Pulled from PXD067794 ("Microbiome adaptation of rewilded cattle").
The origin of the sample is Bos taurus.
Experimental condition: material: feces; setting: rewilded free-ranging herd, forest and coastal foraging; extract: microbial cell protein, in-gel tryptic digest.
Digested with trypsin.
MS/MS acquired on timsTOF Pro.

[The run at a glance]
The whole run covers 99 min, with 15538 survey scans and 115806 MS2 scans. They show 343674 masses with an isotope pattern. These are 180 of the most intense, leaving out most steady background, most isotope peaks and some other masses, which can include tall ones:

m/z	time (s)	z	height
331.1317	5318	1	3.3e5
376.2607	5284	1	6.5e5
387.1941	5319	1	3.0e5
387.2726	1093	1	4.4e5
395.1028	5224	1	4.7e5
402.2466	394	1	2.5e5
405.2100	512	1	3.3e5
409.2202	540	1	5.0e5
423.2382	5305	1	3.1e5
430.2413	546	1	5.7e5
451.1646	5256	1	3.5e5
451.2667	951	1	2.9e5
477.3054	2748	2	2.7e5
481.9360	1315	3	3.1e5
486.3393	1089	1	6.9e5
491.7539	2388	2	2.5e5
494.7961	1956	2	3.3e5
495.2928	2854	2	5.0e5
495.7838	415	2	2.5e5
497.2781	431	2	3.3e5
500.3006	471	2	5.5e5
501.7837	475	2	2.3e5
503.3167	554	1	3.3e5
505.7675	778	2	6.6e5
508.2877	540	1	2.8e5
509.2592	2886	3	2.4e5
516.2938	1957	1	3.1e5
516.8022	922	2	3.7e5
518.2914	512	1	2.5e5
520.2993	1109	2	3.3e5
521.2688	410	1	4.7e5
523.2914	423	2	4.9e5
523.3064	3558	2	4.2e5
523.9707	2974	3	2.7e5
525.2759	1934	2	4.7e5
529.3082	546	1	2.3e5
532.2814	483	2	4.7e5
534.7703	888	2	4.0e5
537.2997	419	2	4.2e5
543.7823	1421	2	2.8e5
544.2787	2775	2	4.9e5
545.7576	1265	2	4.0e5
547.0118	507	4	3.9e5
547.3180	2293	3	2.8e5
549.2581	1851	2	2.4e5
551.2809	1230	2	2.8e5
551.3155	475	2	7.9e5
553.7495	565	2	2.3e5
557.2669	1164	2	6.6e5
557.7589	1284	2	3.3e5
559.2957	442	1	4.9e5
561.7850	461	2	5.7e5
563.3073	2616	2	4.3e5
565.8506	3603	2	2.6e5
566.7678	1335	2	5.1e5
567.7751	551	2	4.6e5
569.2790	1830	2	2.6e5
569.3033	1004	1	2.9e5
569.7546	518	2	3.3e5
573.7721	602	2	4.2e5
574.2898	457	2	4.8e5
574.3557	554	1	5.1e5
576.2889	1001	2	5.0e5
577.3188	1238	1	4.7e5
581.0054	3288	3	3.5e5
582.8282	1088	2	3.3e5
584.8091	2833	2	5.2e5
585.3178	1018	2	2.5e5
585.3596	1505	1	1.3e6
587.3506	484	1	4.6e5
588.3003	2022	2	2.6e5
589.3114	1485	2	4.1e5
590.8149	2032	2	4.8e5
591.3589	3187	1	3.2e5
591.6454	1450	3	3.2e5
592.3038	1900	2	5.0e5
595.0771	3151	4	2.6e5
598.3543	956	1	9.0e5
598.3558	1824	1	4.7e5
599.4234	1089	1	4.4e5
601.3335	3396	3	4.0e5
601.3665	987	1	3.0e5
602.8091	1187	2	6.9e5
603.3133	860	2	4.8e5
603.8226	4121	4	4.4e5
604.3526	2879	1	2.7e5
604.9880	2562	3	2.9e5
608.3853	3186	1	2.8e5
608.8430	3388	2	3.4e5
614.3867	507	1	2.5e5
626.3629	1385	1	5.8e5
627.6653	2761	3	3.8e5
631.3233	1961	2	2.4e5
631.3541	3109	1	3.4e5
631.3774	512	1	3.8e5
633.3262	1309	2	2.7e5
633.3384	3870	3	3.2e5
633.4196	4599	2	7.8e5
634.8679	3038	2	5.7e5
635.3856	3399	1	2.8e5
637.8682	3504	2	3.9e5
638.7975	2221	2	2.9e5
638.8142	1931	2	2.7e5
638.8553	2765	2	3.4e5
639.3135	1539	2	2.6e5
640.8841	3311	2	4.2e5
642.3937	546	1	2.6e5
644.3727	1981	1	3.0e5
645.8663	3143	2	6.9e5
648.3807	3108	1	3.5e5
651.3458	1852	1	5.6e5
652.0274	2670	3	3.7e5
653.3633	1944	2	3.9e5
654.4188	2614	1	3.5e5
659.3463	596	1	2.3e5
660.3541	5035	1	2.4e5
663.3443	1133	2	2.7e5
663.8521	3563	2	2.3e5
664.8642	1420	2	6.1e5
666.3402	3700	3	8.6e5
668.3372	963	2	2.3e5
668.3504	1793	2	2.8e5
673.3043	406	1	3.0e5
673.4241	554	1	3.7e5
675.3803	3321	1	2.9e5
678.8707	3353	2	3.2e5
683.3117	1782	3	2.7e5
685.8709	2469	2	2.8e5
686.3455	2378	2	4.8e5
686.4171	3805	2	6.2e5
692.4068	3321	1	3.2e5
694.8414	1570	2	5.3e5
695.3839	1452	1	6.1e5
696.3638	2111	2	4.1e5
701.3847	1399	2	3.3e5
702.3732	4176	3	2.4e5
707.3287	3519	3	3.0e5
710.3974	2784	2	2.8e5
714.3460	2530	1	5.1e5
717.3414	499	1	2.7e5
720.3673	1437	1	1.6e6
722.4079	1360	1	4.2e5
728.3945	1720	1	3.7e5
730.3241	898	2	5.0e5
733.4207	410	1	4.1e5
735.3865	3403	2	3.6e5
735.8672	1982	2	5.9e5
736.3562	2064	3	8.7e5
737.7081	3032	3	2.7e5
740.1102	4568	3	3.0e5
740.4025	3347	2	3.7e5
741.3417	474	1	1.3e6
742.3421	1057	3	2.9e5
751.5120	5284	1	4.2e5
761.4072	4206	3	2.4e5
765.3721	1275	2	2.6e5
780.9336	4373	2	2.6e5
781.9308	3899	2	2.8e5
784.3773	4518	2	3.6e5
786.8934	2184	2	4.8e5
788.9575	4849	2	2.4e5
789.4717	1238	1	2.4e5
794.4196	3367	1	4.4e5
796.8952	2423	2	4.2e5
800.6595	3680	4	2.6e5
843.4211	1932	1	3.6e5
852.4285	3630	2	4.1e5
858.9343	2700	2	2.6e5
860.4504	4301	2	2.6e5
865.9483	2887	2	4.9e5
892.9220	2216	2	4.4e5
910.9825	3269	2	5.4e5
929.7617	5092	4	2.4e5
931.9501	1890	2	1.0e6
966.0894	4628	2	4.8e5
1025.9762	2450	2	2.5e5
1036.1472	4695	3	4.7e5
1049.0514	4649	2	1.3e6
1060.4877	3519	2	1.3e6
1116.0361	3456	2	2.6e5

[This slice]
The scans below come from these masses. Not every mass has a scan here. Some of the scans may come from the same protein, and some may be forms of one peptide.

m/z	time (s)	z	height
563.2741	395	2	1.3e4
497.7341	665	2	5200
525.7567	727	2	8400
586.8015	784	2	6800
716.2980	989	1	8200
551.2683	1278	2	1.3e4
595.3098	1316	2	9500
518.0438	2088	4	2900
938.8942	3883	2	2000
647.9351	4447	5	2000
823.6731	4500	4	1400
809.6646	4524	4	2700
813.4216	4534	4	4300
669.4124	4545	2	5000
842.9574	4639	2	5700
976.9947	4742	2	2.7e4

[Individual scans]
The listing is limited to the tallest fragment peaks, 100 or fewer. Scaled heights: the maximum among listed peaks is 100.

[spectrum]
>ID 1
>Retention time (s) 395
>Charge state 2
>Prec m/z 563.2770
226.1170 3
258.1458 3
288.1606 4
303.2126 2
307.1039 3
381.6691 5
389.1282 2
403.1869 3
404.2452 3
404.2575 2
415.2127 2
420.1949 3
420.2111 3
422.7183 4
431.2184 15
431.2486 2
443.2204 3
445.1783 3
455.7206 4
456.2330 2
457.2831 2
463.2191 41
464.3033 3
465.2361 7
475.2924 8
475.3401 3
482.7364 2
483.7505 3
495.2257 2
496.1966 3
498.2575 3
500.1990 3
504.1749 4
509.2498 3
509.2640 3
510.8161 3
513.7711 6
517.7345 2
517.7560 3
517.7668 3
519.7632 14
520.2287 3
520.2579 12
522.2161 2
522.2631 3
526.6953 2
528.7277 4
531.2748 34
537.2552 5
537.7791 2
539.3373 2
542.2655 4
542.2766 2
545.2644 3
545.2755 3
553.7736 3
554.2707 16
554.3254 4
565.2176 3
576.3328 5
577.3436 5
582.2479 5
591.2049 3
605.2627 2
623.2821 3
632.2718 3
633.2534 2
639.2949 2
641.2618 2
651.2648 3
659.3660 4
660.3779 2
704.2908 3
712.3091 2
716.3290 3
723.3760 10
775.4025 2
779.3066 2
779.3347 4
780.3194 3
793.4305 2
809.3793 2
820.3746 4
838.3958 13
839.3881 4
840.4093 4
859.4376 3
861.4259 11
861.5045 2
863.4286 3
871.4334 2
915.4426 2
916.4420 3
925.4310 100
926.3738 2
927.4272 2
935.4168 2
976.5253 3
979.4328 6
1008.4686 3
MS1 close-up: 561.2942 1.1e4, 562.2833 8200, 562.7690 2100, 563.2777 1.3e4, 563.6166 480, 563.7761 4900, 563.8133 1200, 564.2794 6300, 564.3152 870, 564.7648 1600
Assignments:
- 404.25: y3 +KEK
- 475.29: y4 +A
- 576.33: y5 +T
- 723.38: y6 +M(+15.99)
- 838.40: y7 +D
- 925.43: y8 +S
- 463.22: y8^2
- 519.76: y9^2 +L
- 288.16: b3 +SLS
- 403.19: b4 +D
- 651.26: b6 +M(+15.99)T
- 979.43: b9 +AKE
- 258.15: y2-H2O
- 457.28: y4-H2O
- 820.37: y7-H2O
- 431.22: y8-CH4SO^2
- 633.25: b6-H2O
- 704.29: b7-H2O
- 915.44: b9-CH4SO
- 531.27: prec-CH4SO^2
- 554.27: prec-H2O^2
Proposed peptide: SLSDM(+15.99)TAKEK 0.99
Source protein: ATP synthase peripheral stalk subunit OSCP, mitochondrial (ATP5PO, P13621)

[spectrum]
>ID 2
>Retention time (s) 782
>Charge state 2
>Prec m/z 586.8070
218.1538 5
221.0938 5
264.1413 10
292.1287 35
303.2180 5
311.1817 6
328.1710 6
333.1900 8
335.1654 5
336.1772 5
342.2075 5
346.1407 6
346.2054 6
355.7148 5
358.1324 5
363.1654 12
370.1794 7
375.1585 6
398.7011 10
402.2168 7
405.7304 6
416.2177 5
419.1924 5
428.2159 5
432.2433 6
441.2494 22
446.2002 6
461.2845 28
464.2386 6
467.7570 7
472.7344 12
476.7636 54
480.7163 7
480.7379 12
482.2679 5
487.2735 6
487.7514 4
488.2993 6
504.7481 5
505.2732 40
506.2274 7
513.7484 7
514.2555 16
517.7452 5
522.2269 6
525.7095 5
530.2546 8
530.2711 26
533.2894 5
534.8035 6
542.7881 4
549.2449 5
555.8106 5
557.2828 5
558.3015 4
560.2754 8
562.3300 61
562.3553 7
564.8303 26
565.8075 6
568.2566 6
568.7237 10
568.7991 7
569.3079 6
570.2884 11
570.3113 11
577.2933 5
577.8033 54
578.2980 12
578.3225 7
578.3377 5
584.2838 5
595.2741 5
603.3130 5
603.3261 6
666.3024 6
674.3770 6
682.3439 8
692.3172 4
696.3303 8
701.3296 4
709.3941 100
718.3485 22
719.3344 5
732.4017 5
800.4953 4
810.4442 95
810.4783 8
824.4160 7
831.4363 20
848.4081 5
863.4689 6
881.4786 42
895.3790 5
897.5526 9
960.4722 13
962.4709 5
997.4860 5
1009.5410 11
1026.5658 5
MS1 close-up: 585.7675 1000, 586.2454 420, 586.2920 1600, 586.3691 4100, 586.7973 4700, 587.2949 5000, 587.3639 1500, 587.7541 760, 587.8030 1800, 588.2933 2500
Assignments:
- 303.22: y2 +RK
- 461.28: y4 +SA
- 562.33: y5 +T
- 709.39: y6 +F
- 810.44: y7 +T
- 405.73: y7^2
- 881.48: y8 +A
- 441.25: y8^2
- 476.76: y9^2 +A
- 1009.54: y10 +G
- 505.27: y10^2
- 221.09: b2 +YG
- 292.13: b3 +A
- 363.17: b4 +A
- 513.75: b10^2
- 863.47: y8-H2O
- 432.24: y8-H2O^2
- 467.76: y9-H2O^2
- 446.20: b5-H2O
- 504.75: b10-H2O^2
- 577.80: prec-H2O^2
- 578.30: prec-NH3^2
Proposed peptide: YGAATFTSARK 0.99
Source protein: Alpha-2-macroglobulin (A2M, Q7SIH1)

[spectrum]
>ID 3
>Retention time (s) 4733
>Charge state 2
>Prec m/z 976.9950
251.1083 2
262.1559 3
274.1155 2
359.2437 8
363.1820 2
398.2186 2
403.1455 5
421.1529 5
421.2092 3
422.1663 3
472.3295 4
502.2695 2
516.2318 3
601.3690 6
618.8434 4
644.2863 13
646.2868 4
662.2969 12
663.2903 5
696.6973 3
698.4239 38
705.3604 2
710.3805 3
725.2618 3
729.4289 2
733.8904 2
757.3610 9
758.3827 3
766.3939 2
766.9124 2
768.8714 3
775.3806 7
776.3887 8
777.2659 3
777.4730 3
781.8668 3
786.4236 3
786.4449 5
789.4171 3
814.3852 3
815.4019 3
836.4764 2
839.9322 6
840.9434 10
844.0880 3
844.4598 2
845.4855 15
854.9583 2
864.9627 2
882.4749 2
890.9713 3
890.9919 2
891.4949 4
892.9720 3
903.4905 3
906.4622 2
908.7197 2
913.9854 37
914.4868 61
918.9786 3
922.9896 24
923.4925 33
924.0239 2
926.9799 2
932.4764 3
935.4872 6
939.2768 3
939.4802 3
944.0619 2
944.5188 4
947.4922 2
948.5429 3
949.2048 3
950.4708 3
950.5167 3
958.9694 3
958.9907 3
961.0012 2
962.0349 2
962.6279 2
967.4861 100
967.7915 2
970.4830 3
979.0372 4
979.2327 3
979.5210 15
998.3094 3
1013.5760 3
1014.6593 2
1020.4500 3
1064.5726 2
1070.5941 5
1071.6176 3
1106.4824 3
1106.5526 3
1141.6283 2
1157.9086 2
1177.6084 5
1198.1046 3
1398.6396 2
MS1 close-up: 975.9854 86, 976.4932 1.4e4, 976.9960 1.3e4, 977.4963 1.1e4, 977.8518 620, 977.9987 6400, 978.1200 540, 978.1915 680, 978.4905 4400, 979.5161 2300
Assignments: no assignments
Proposed peptide: unassigned

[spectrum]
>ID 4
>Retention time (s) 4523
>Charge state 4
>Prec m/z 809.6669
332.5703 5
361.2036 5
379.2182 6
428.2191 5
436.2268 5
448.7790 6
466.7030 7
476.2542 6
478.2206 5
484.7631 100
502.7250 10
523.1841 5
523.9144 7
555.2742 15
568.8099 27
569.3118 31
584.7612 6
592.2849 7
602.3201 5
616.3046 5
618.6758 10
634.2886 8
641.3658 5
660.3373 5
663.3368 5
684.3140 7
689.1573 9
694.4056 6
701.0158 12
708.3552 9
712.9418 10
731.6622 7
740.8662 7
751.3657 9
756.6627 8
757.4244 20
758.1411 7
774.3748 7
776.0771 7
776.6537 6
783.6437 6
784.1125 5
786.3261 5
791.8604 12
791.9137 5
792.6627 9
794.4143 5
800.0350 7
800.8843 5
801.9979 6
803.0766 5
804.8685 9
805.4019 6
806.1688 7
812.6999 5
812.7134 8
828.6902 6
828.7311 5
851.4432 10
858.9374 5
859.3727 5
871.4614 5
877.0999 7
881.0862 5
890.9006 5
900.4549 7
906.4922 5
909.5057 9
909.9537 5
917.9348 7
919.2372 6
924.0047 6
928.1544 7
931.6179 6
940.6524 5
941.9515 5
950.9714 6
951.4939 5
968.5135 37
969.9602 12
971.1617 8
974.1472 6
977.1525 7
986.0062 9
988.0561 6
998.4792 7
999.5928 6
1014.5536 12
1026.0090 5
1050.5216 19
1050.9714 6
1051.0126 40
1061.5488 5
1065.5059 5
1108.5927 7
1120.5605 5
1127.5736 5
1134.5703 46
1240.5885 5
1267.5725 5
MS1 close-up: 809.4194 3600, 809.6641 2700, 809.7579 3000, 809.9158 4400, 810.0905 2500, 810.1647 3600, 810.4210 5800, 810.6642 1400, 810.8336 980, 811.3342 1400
Assignments:
- 757.42: y6
- 379.22: y6^2
- 871.46: y7 +N
- 436.23: y7^2
- 968.51: y8 +P
- 484.76: y8^2
- 568.81: y10^2 +PA
- 555.27: b6
- 684.31: b7 +E
- 986.01: b19^2
- 951.49: y8-NH3
- 476.25: y8-NH3^2
- 569.31: y10^2 isotope
Proposed peptide: APSAEVEM(+15.99)TAYVILAHVTAQPAPNPEDLKR with an M+1 precursor 0.45; APSAEVEM(+15.99)TAYVILAHVTAQ(+0.98)PAPNPEDLKR 0.10
Deamidation and a 13C precursor both add about 1 Da.
Source protein: Alpha-2-macroglobulin (A2M, Q7SIH1), if the peptide is right

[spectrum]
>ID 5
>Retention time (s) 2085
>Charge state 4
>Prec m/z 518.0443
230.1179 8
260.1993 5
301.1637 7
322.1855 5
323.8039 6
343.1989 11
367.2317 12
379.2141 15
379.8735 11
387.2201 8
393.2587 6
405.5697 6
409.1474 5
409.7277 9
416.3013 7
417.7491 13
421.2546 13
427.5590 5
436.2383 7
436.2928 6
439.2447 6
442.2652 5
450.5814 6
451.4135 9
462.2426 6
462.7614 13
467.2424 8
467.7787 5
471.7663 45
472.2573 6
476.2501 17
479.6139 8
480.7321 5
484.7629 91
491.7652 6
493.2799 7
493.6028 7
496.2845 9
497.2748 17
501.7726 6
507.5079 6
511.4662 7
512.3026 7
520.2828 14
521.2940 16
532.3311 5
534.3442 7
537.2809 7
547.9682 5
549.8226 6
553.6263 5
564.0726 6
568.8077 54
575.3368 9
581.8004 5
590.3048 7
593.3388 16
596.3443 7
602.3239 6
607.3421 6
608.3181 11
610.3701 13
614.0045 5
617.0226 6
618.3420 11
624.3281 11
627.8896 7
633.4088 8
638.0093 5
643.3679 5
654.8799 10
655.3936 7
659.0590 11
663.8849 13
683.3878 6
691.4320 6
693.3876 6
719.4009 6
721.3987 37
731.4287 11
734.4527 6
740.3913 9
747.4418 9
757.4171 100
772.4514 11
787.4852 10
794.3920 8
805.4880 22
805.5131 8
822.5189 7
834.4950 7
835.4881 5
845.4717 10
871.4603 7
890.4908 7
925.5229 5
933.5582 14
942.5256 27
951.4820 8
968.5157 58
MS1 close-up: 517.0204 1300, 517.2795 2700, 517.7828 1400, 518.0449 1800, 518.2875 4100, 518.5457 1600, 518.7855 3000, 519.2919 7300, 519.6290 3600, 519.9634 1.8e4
Assignments:
- 416.30: y3 +LKR
- 757.42: y6 +PED
- 379.21: y6^2
- 871.46: y7 +N
- 436.24: y7^2
- 968.52: y8 +P
- 484.76: y8^2
- 520.28: y9^2 +A
- 568.81: y10^2 +P
- 493.28: y18^4
- 534.34: b5
- 633.41: b6 +V
- 734.45: b7 +T
- 805.49: b8 +A
- 933.56: b9 +Q
- 740.39: y6-NH3
- 951.48: y8-NH3
- 476.25: y8-NH3^2
- 624.33: y11-NH3^2
- 787.49: b8-H2O
- 322.19: internal LAH
- 421.25: internal LAHV
Proposed peptide: VILAHVTAQPAPNPEDLKR 0.99
Source protein: Alpha-2-macroglobulin (A2M, Q7SIH1)

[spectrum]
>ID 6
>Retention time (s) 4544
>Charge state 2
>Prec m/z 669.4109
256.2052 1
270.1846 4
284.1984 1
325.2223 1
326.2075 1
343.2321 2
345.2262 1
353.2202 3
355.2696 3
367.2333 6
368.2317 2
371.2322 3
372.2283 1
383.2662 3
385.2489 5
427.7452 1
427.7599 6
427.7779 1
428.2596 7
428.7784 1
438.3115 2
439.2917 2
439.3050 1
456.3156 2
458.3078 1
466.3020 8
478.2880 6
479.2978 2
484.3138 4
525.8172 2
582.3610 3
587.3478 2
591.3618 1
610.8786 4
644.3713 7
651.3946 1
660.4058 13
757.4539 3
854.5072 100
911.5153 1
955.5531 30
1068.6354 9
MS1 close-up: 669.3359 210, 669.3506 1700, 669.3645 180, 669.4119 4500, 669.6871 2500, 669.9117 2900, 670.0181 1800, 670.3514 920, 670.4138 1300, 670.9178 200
Assignments:
- 345.23: y3 +GLR
- 458.31: y4 +L
- 587.35: y5 +E
- 644.37: y6 +G
- 757.45: y7 +L
- 854.51: y8 +P
- 427.76: y8^2
- 955.55: y9 +T
- 478.29: y9^2
- 1068.64: y10 +L
- 591.36: y11^2 +L
- 270.18: b3 +VGL
- 383.27: b4 +L
- 484.31: b5 +T
- 525.82: y10-H2O^2
- 582.36: y11-H2O^2
- 610.88: y12-H2O^2
- 466.30: b5-H2O
- 355.27: a4
- 456.32: a5
- 660.41: prec-H2O^2
- 284.20: internal GLL
Proposed peptide: VGLLTPLGELGLR 0.99
Source protein: Epidermal growth factor receptor kinase substrate 8-like protein 2 (EPS8L2, G5E5T1)

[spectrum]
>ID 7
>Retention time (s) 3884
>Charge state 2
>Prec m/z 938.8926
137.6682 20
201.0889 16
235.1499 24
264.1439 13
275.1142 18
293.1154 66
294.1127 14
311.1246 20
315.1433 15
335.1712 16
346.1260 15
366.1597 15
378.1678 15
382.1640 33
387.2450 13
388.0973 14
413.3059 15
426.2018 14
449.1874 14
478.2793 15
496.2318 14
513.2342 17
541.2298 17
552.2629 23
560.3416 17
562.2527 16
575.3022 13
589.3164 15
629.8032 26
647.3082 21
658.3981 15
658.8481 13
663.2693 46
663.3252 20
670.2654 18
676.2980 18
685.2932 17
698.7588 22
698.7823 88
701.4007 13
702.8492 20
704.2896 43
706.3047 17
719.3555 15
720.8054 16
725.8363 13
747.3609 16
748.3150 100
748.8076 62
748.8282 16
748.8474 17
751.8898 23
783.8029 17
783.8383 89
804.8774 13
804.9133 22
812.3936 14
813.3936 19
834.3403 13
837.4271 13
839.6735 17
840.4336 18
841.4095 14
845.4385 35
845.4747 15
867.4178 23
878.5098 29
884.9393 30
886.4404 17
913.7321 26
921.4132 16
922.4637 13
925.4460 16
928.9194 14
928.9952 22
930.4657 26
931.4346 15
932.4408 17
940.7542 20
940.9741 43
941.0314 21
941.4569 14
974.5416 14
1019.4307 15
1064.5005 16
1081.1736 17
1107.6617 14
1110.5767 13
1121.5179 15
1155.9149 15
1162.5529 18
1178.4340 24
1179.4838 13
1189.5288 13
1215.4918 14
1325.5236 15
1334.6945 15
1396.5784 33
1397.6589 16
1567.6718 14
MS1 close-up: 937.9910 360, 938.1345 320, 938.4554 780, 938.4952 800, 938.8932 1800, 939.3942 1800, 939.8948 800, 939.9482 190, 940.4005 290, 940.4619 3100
Assignments:
- 311.12: y2 +EY
- 382.16: y3 +A
- 552.26: y5 +AV
- 378.17: b3 +VYD
- 541.23: b4 +Y
- 704.29: b5 +Y
- 1178.43: b9
- 1325.52: b10 +F
- 1396.58: b11 +A
- 293.12: y2-H2O
- 513.23: a4
- 676.30: a5
Proposed peptide: VYDYYETDEFAVAEY 0.90
Source protein: Alpha-2-macroglobulin (A2M, Q7SIH1)

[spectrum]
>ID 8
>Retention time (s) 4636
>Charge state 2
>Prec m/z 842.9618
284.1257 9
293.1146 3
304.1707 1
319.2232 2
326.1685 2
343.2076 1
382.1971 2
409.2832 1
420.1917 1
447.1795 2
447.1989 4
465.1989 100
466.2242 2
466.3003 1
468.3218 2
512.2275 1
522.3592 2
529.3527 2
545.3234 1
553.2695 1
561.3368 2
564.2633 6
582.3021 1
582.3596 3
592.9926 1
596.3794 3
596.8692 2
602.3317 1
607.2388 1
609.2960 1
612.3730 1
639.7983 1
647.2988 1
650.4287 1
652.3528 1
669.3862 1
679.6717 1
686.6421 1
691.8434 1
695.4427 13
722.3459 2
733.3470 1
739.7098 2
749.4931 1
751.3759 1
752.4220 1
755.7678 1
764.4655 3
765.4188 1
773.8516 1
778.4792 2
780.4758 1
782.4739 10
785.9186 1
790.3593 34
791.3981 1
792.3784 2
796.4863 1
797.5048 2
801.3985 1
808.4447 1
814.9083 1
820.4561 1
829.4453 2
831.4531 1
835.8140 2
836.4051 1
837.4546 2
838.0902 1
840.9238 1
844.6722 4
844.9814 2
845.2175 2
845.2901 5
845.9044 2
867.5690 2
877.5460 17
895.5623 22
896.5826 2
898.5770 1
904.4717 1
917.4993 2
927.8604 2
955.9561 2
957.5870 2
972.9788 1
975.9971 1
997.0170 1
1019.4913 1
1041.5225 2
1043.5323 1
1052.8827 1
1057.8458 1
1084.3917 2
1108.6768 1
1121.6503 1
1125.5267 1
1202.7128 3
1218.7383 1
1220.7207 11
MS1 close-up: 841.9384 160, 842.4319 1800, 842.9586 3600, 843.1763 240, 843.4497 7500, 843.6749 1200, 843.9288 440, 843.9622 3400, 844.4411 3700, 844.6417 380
Assignments:
- 465.20: y4
- 564.26: y5 +V
- 790.36: y7 +PE
- 468.32: b4
- 596.38: b5 +Q
- 695.44: b6 +V
- 782.47: b7 +S
- 895.56: b8 +L
- 1121.65: b10 +PE
- 1220.72: b11 +V
- 293.11: y2-H2O
- 447.18: y4-H2O
- 764.47: b7-H2O
- 877.55: b8-H2O
- 1202.71: b11-H2O
- 867.57: a8
- 284.13: internal PGE
- 326.17: internal PEV
Proposed peptide: LLLQQVSLPEVPGEY 0.99
Source protein: Alpha-2-macroglobulin (A2M, Q7SIH1)

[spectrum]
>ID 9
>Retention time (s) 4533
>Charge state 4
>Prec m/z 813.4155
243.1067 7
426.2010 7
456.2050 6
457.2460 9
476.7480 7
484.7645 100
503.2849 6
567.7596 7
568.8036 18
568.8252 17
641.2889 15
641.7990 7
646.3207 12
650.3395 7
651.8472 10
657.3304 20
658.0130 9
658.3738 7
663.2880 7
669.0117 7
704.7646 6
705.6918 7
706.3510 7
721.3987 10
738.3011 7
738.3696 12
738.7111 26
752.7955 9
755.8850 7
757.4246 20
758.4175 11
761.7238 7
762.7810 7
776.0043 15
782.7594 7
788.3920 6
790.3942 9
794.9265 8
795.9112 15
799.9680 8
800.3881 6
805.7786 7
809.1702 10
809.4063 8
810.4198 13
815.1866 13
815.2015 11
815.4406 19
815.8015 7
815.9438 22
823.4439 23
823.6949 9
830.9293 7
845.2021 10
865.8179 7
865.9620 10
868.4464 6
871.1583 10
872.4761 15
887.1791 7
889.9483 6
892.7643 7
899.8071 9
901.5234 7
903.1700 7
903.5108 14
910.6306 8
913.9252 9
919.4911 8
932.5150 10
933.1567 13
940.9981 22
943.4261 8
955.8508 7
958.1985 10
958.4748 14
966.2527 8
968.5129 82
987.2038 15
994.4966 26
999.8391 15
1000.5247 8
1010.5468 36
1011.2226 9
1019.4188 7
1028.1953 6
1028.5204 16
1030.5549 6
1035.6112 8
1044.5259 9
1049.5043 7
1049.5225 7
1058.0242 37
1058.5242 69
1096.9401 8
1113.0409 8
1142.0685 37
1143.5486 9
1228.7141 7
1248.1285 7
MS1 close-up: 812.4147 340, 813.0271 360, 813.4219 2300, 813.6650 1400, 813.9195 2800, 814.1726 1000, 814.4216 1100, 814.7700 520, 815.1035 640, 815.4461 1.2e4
Assignments:
- 757.42: y6
- 968.51: y8 +PN
- 484.76: y8^2
- 568.80: y10^2 +PA
- 872.48: y16^2
- 1028.20: y28^3
- 456.21: b5
- 1019.42: b10
- 958.47: b18^2
- 1058.02: b20^2 +AQ
- 1142.07: b22^2 +PA
- 1049.50: b20-NH3^2
- 809.17: prec-NH3^4
- 1058.52: b20^2 isotope
Proposed peptide: APSAEVEM(+31.99)TAYVILAHVTAQPAPNPEDLKR 0.35
Source protein: Alpha-2-macroglobulin (A2M, Q7SIH1), if the peptide is right

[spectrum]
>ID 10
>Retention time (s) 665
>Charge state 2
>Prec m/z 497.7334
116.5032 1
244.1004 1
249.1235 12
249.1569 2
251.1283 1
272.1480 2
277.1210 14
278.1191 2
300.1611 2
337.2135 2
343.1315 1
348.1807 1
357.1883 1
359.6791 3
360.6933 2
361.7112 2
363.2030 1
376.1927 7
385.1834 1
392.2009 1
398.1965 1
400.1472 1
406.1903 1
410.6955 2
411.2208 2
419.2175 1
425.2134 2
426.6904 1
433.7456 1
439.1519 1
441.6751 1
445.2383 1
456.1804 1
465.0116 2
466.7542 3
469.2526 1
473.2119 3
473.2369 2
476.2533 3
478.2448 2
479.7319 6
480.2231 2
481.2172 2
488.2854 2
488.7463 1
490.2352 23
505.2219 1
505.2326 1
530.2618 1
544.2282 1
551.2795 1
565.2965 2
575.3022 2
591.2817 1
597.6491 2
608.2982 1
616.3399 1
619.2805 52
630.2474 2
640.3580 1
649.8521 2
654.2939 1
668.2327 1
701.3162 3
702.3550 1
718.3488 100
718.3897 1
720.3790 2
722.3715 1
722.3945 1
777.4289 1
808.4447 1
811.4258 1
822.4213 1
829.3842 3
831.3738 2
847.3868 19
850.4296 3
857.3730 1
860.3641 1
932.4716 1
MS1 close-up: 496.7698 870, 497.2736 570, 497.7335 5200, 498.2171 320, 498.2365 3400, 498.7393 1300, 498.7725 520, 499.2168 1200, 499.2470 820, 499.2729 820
Assignments:
- 490.24: y4
- 718.35: y6 +VE
- 359.68: y6^2
- 847.39: y7 +Q(+0.98)
- 277.12: b2 +FQ(+0.98)
- 376.19: b3 +V
- 505.23: b4 +E
- 619.28: b5 +N
- 473.21: y4-NH3
- 701.32: y6-NH3
- 829.38: y7-H2O
- 249.12: a2
- 591.28: a5
Proposed peptide: FQ(+0.98)VENSNR 0.98
Source protein: Alpha-2-macroglobulin (A2M, Q7SIH1)

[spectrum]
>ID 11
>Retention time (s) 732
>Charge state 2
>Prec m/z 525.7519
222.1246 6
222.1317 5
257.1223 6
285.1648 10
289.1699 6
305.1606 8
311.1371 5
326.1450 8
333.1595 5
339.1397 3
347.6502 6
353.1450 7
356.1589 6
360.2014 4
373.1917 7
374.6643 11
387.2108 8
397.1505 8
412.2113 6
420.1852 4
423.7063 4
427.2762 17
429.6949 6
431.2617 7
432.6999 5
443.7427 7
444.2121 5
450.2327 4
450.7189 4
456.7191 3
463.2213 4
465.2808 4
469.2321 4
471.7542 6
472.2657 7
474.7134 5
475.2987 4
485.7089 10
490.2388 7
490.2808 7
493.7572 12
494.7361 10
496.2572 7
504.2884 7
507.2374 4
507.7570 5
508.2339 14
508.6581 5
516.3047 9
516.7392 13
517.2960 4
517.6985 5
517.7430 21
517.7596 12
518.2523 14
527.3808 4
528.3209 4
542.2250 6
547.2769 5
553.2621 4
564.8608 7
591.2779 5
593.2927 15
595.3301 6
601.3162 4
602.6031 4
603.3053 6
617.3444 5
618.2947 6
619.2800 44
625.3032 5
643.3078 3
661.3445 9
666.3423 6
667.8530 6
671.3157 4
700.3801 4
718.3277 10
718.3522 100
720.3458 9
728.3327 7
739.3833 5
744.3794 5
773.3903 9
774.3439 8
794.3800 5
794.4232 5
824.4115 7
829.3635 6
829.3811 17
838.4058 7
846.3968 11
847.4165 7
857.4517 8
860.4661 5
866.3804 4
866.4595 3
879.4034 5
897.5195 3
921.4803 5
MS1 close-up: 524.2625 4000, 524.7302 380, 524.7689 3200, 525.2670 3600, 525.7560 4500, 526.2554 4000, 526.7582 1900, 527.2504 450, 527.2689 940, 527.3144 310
Against scan 10, the neutral mass is about 56.04 Da heavier. The peaks in common include scan 10's y4 and y6. Shifted by that mass: scan 10's b2 to 333.16.
Assignments:
- 490.24: y4
- 619.28: y5 +E
- 718.35: y6 +V
- 846.40: y7 +Q
- 423.71: y7^2
- 333.16: b2 +(+57.02)-FQ
- 829.38: y7-NH3
- 305.16: a2
- 516.74: prec-H2O^2
Proposed peptide: (+57.02)-FQVENSNR 0.85
Source protein: Alpha-2-macroglobulin (A2M, Q7SIH1)

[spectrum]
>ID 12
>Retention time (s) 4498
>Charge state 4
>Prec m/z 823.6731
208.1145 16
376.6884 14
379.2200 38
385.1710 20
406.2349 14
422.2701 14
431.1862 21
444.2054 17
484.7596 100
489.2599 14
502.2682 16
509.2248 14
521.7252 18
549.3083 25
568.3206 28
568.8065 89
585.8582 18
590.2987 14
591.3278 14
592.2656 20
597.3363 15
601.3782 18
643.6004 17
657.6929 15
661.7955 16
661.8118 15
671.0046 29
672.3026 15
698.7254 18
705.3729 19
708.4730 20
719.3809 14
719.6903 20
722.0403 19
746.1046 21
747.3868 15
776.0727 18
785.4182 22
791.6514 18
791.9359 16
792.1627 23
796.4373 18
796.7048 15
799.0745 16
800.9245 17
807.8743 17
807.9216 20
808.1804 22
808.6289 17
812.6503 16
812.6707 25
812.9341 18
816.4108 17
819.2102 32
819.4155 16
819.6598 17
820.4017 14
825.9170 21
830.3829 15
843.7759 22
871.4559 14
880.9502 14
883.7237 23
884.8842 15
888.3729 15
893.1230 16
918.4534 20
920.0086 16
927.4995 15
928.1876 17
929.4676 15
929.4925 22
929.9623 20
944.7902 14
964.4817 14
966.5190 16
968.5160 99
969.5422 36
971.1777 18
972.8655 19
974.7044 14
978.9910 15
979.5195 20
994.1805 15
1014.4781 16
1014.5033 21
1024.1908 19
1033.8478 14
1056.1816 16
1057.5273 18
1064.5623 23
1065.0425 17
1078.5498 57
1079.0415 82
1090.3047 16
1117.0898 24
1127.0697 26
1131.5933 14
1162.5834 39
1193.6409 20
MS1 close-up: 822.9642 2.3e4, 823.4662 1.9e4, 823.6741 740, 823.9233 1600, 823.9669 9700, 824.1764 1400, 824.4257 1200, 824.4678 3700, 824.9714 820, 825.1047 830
Assignments: no assignments
Proposed peptide: unidentified

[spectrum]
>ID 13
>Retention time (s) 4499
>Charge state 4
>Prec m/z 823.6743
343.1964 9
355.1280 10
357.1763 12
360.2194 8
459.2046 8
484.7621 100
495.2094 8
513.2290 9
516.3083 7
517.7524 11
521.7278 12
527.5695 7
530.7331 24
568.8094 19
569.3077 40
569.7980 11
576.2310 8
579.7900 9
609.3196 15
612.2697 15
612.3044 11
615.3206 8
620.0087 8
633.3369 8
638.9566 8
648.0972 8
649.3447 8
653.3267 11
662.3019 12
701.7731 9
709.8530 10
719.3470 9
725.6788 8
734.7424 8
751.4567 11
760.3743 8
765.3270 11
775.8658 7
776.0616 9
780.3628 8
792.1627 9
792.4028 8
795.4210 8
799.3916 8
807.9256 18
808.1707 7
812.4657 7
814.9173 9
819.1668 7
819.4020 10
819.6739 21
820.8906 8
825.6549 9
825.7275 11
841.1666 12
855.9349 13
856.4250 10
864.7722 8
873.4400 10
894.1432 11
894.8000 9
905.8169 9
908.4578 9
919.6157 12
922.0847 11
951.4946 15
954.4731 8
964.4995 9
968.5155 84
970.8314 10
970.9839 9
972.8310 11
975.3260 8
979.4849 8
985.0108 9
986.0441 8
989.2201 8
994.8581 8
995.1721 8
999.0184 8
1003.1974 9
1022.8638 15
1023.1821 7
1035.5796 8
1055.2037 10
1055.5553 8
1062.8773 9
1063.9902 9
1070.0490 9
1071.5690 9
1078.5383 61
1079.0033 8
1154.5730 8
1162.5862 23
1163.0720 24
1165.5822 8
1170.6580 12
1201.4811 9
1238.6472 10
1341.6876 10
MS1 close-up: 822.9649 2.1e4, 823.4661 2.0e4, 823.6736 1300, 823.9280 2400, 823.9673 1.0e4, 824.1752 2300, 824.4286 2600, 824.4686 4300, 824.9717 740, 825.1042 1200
Assignments:
- 968.52: y8
- 484.76: y8^2
- 568.81: y10^2 +PA
- 894.14: y24^3
- 1022.86: y28^3
- 1055.20: y29^3 +P
- 513.23: b5
- 612.30: b6 +V
- 1078.54: b20^2
- 1162.59: b22^2 +PA
- 951.49: y8-NH3
- 819.17: prec-H2O^4
- 819.40: prec-NH3^4
Proposed peptide: (+57.02)-APSAEVEM(+15.99)TAYVILAHVTAQPAPNPEDLKR 0.30
Source protein: Alpha-2-macroglobulin (A2M, Q7SIH1), if the peptide is right

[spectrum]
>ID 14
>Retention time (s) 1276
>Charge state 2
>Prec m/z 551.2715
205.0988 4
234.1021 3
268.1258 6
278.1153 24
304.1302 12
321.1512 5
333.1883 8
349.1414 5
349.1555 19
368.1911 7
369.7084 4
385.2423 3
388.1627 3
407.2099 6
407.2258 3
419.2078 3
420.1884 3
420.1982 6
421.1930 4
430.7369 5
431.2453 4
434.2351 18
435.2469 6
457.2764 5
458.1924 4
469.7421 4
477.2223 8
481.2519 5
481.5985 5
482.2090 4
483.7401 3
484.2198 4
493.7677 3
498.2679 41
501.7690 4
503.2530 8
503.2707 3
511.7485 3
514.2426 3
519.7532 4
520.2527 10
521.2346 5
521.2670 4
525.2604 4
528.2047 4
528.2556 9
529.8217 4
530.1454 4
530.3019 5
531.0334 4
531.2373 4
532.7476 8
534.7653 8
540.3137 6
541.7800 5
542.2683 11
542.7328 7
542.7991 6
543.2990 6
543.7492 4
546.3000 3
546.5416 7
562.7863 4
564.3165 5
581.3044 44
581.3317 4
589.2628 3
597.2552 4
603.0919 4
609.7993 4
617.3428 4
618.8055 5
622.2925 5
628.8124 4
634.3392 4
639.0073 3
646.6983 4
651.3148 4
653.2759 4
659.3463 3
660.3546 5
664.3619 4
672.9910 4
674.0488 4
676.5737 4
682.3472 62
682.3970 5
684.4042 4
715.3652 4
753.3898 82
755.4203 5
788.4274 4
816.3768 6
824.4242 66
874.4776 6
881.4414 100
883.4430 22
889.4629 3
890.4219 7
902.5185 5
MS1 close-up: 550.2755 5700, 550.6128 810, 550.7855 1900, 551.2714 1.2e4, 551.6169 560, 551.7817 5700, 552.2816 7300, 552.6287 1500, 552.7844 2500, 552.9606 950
Assignments:
- 333.19: y3 +SAR
- 434.24: y4 +T
- 581.30: y5 +F
- 682.35: y6 +T
- 753.39: y7 +A
- 824.42: y8 +A
- 881.44: y9 +G
- 278.12: b2 +(+57.02)-YG
- 349.16: b3 +A
- 420.19: b4 +A
- 521.23: b5 +T
- 368.19: y7-H2O^2
- 321.15: a3
- 542.27: prec-H2O^2
Proposed peptide: (+57.02)-YGAATFTSAR 0.70
Source protein: Alpha-2-macroglobulin (A2M, Q7SIH1), if the peptide is right

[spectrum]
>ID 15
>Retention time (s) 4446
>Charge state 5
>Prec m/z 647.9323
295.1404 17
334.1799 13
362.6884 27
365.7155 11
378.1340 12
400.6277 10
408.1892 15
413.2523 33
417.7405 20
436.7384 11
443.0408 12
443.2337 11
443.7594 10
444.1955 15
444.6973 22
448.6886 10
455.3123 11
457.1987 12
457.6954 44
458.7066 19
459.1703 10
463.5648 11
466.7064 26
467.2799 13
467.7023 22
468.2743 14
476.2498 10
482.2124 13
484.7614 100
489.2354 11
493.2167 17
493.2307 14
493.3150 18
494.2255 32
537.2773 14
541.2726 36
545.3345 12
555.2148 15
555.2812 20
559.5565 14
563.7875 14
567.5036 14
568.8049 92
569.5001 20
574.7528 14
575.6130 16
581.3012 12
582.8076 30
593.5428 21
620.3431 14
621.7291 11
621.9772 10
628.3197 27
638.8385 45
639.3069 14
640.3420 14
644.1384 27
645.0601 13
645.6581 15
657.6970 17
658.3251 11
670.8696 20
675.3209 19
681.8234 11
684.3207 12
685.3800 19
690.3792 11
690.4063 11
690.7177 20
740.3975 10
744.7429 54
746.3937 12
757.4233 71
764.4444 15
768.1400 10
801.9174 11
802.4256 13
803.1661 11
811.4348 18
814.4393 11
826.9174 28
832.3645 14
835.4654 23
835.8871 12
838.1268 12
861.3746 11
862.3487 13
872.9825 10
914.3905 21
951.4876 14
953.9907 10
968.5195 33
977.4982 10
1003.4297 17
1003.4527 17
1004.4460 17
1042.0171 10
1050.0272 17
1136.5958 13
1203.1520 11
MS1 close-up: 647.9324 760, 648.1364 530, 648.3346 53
Assignments:
- 757.42: y6
- 968.52: y8 +PN
- 484.76: y8^2
- 1136.60: y10 +PA
- 568.80: y10^2
- 657.70: y18^3
- 690.72: y19^3 +V
- 1203.15: y22^2 +TAY
- 802.43: y22^3
- 555.28: b6
- 684.32: b7 +E
- 1003.43: b10 +M(+15.99)TA
- 740.40: y6-NH3
- 951.49: y8-NH3
- 476.25: y8-NH3^2
- 537.28: b6-H2O
- 914.39: b9-H2O
- 1042.02: b20-NH3^2
- 378.13: internal EM(+15.99)T
Proposed peptide: APSAEVEM(+15.99)TAYVILAHVTAQ(+0.98)PAPNPEDLKR 0.45; APSAEVEM(+15.99)TAYVILAHVTAQPAPNPEDLKR with an M+1 precursor 0.35
Deamidation and a 13C precursor both add about 1 Da.
Source protein: Alpha-2-macroglobulin (A2M, Q7SIH1), if the peptide is right

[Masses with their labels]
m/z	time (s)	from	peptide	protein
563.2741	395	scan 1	SLSDM(+15.99)TAKEK	ATP5PO
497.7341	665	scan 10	FQ(+0.98)VENSNR	A2M
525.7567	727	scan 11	(+57.02)-FQVENSNR	A2M
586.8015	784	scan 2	YGAATFTSARK	A2M
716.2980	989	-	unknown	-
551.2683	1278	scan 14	(+57.02)-YGAATFTSAR (uncertain)	A2M, if the peptide is right
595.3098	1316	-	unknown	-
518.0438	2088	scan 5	VILAHVTAQPAPNPEDLKR	A2M
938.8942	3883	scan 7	VYDYYETDEFAVAEY	A2M
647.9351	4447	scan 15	APSAEVEM(+15.99)TAYVILAHVTAQ(+0.98)PAPNPEDLKR (only a guess)	A2M, if the peptide is right
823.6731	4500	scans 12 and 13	(+57.02)-APSAEVEM(+15.99)TAYVILAHVTAQPAPNPEDLKR (only a guess)	A2M, if the peptide is right
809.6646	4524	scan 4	APSAEVEM(+15.99)TAYVILAHVTAQPAPNPEDLKR with an M+1 precursor (only a guess)	A2M, if the peptide is right
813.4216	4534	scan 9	APSAEVEM(+31.99)TAYVILAHVTAQPAPNPEDLKR (only a guess)	A2M, if the peptide is right
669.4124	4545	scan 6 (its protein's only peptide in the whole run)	VGLLTPLGELGLR	EPS8L2 (rests on one peptide)
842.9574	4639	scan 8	LLLQQVSLPEVPGEY	A2M
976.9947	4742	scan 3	unknown	-

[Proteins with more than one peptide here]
- Scans 2, 5, 7, 8, 10 and 11: 5 peptides of Alpha-2-macroglobulin (A2M, Q7SIH1). These scans cover residues 1249-1267, 1301-1311, 1327-1349 and 1485-1499 of its 1510 residues. Scans 4, 9, 13, 14 and 15 may belong here too.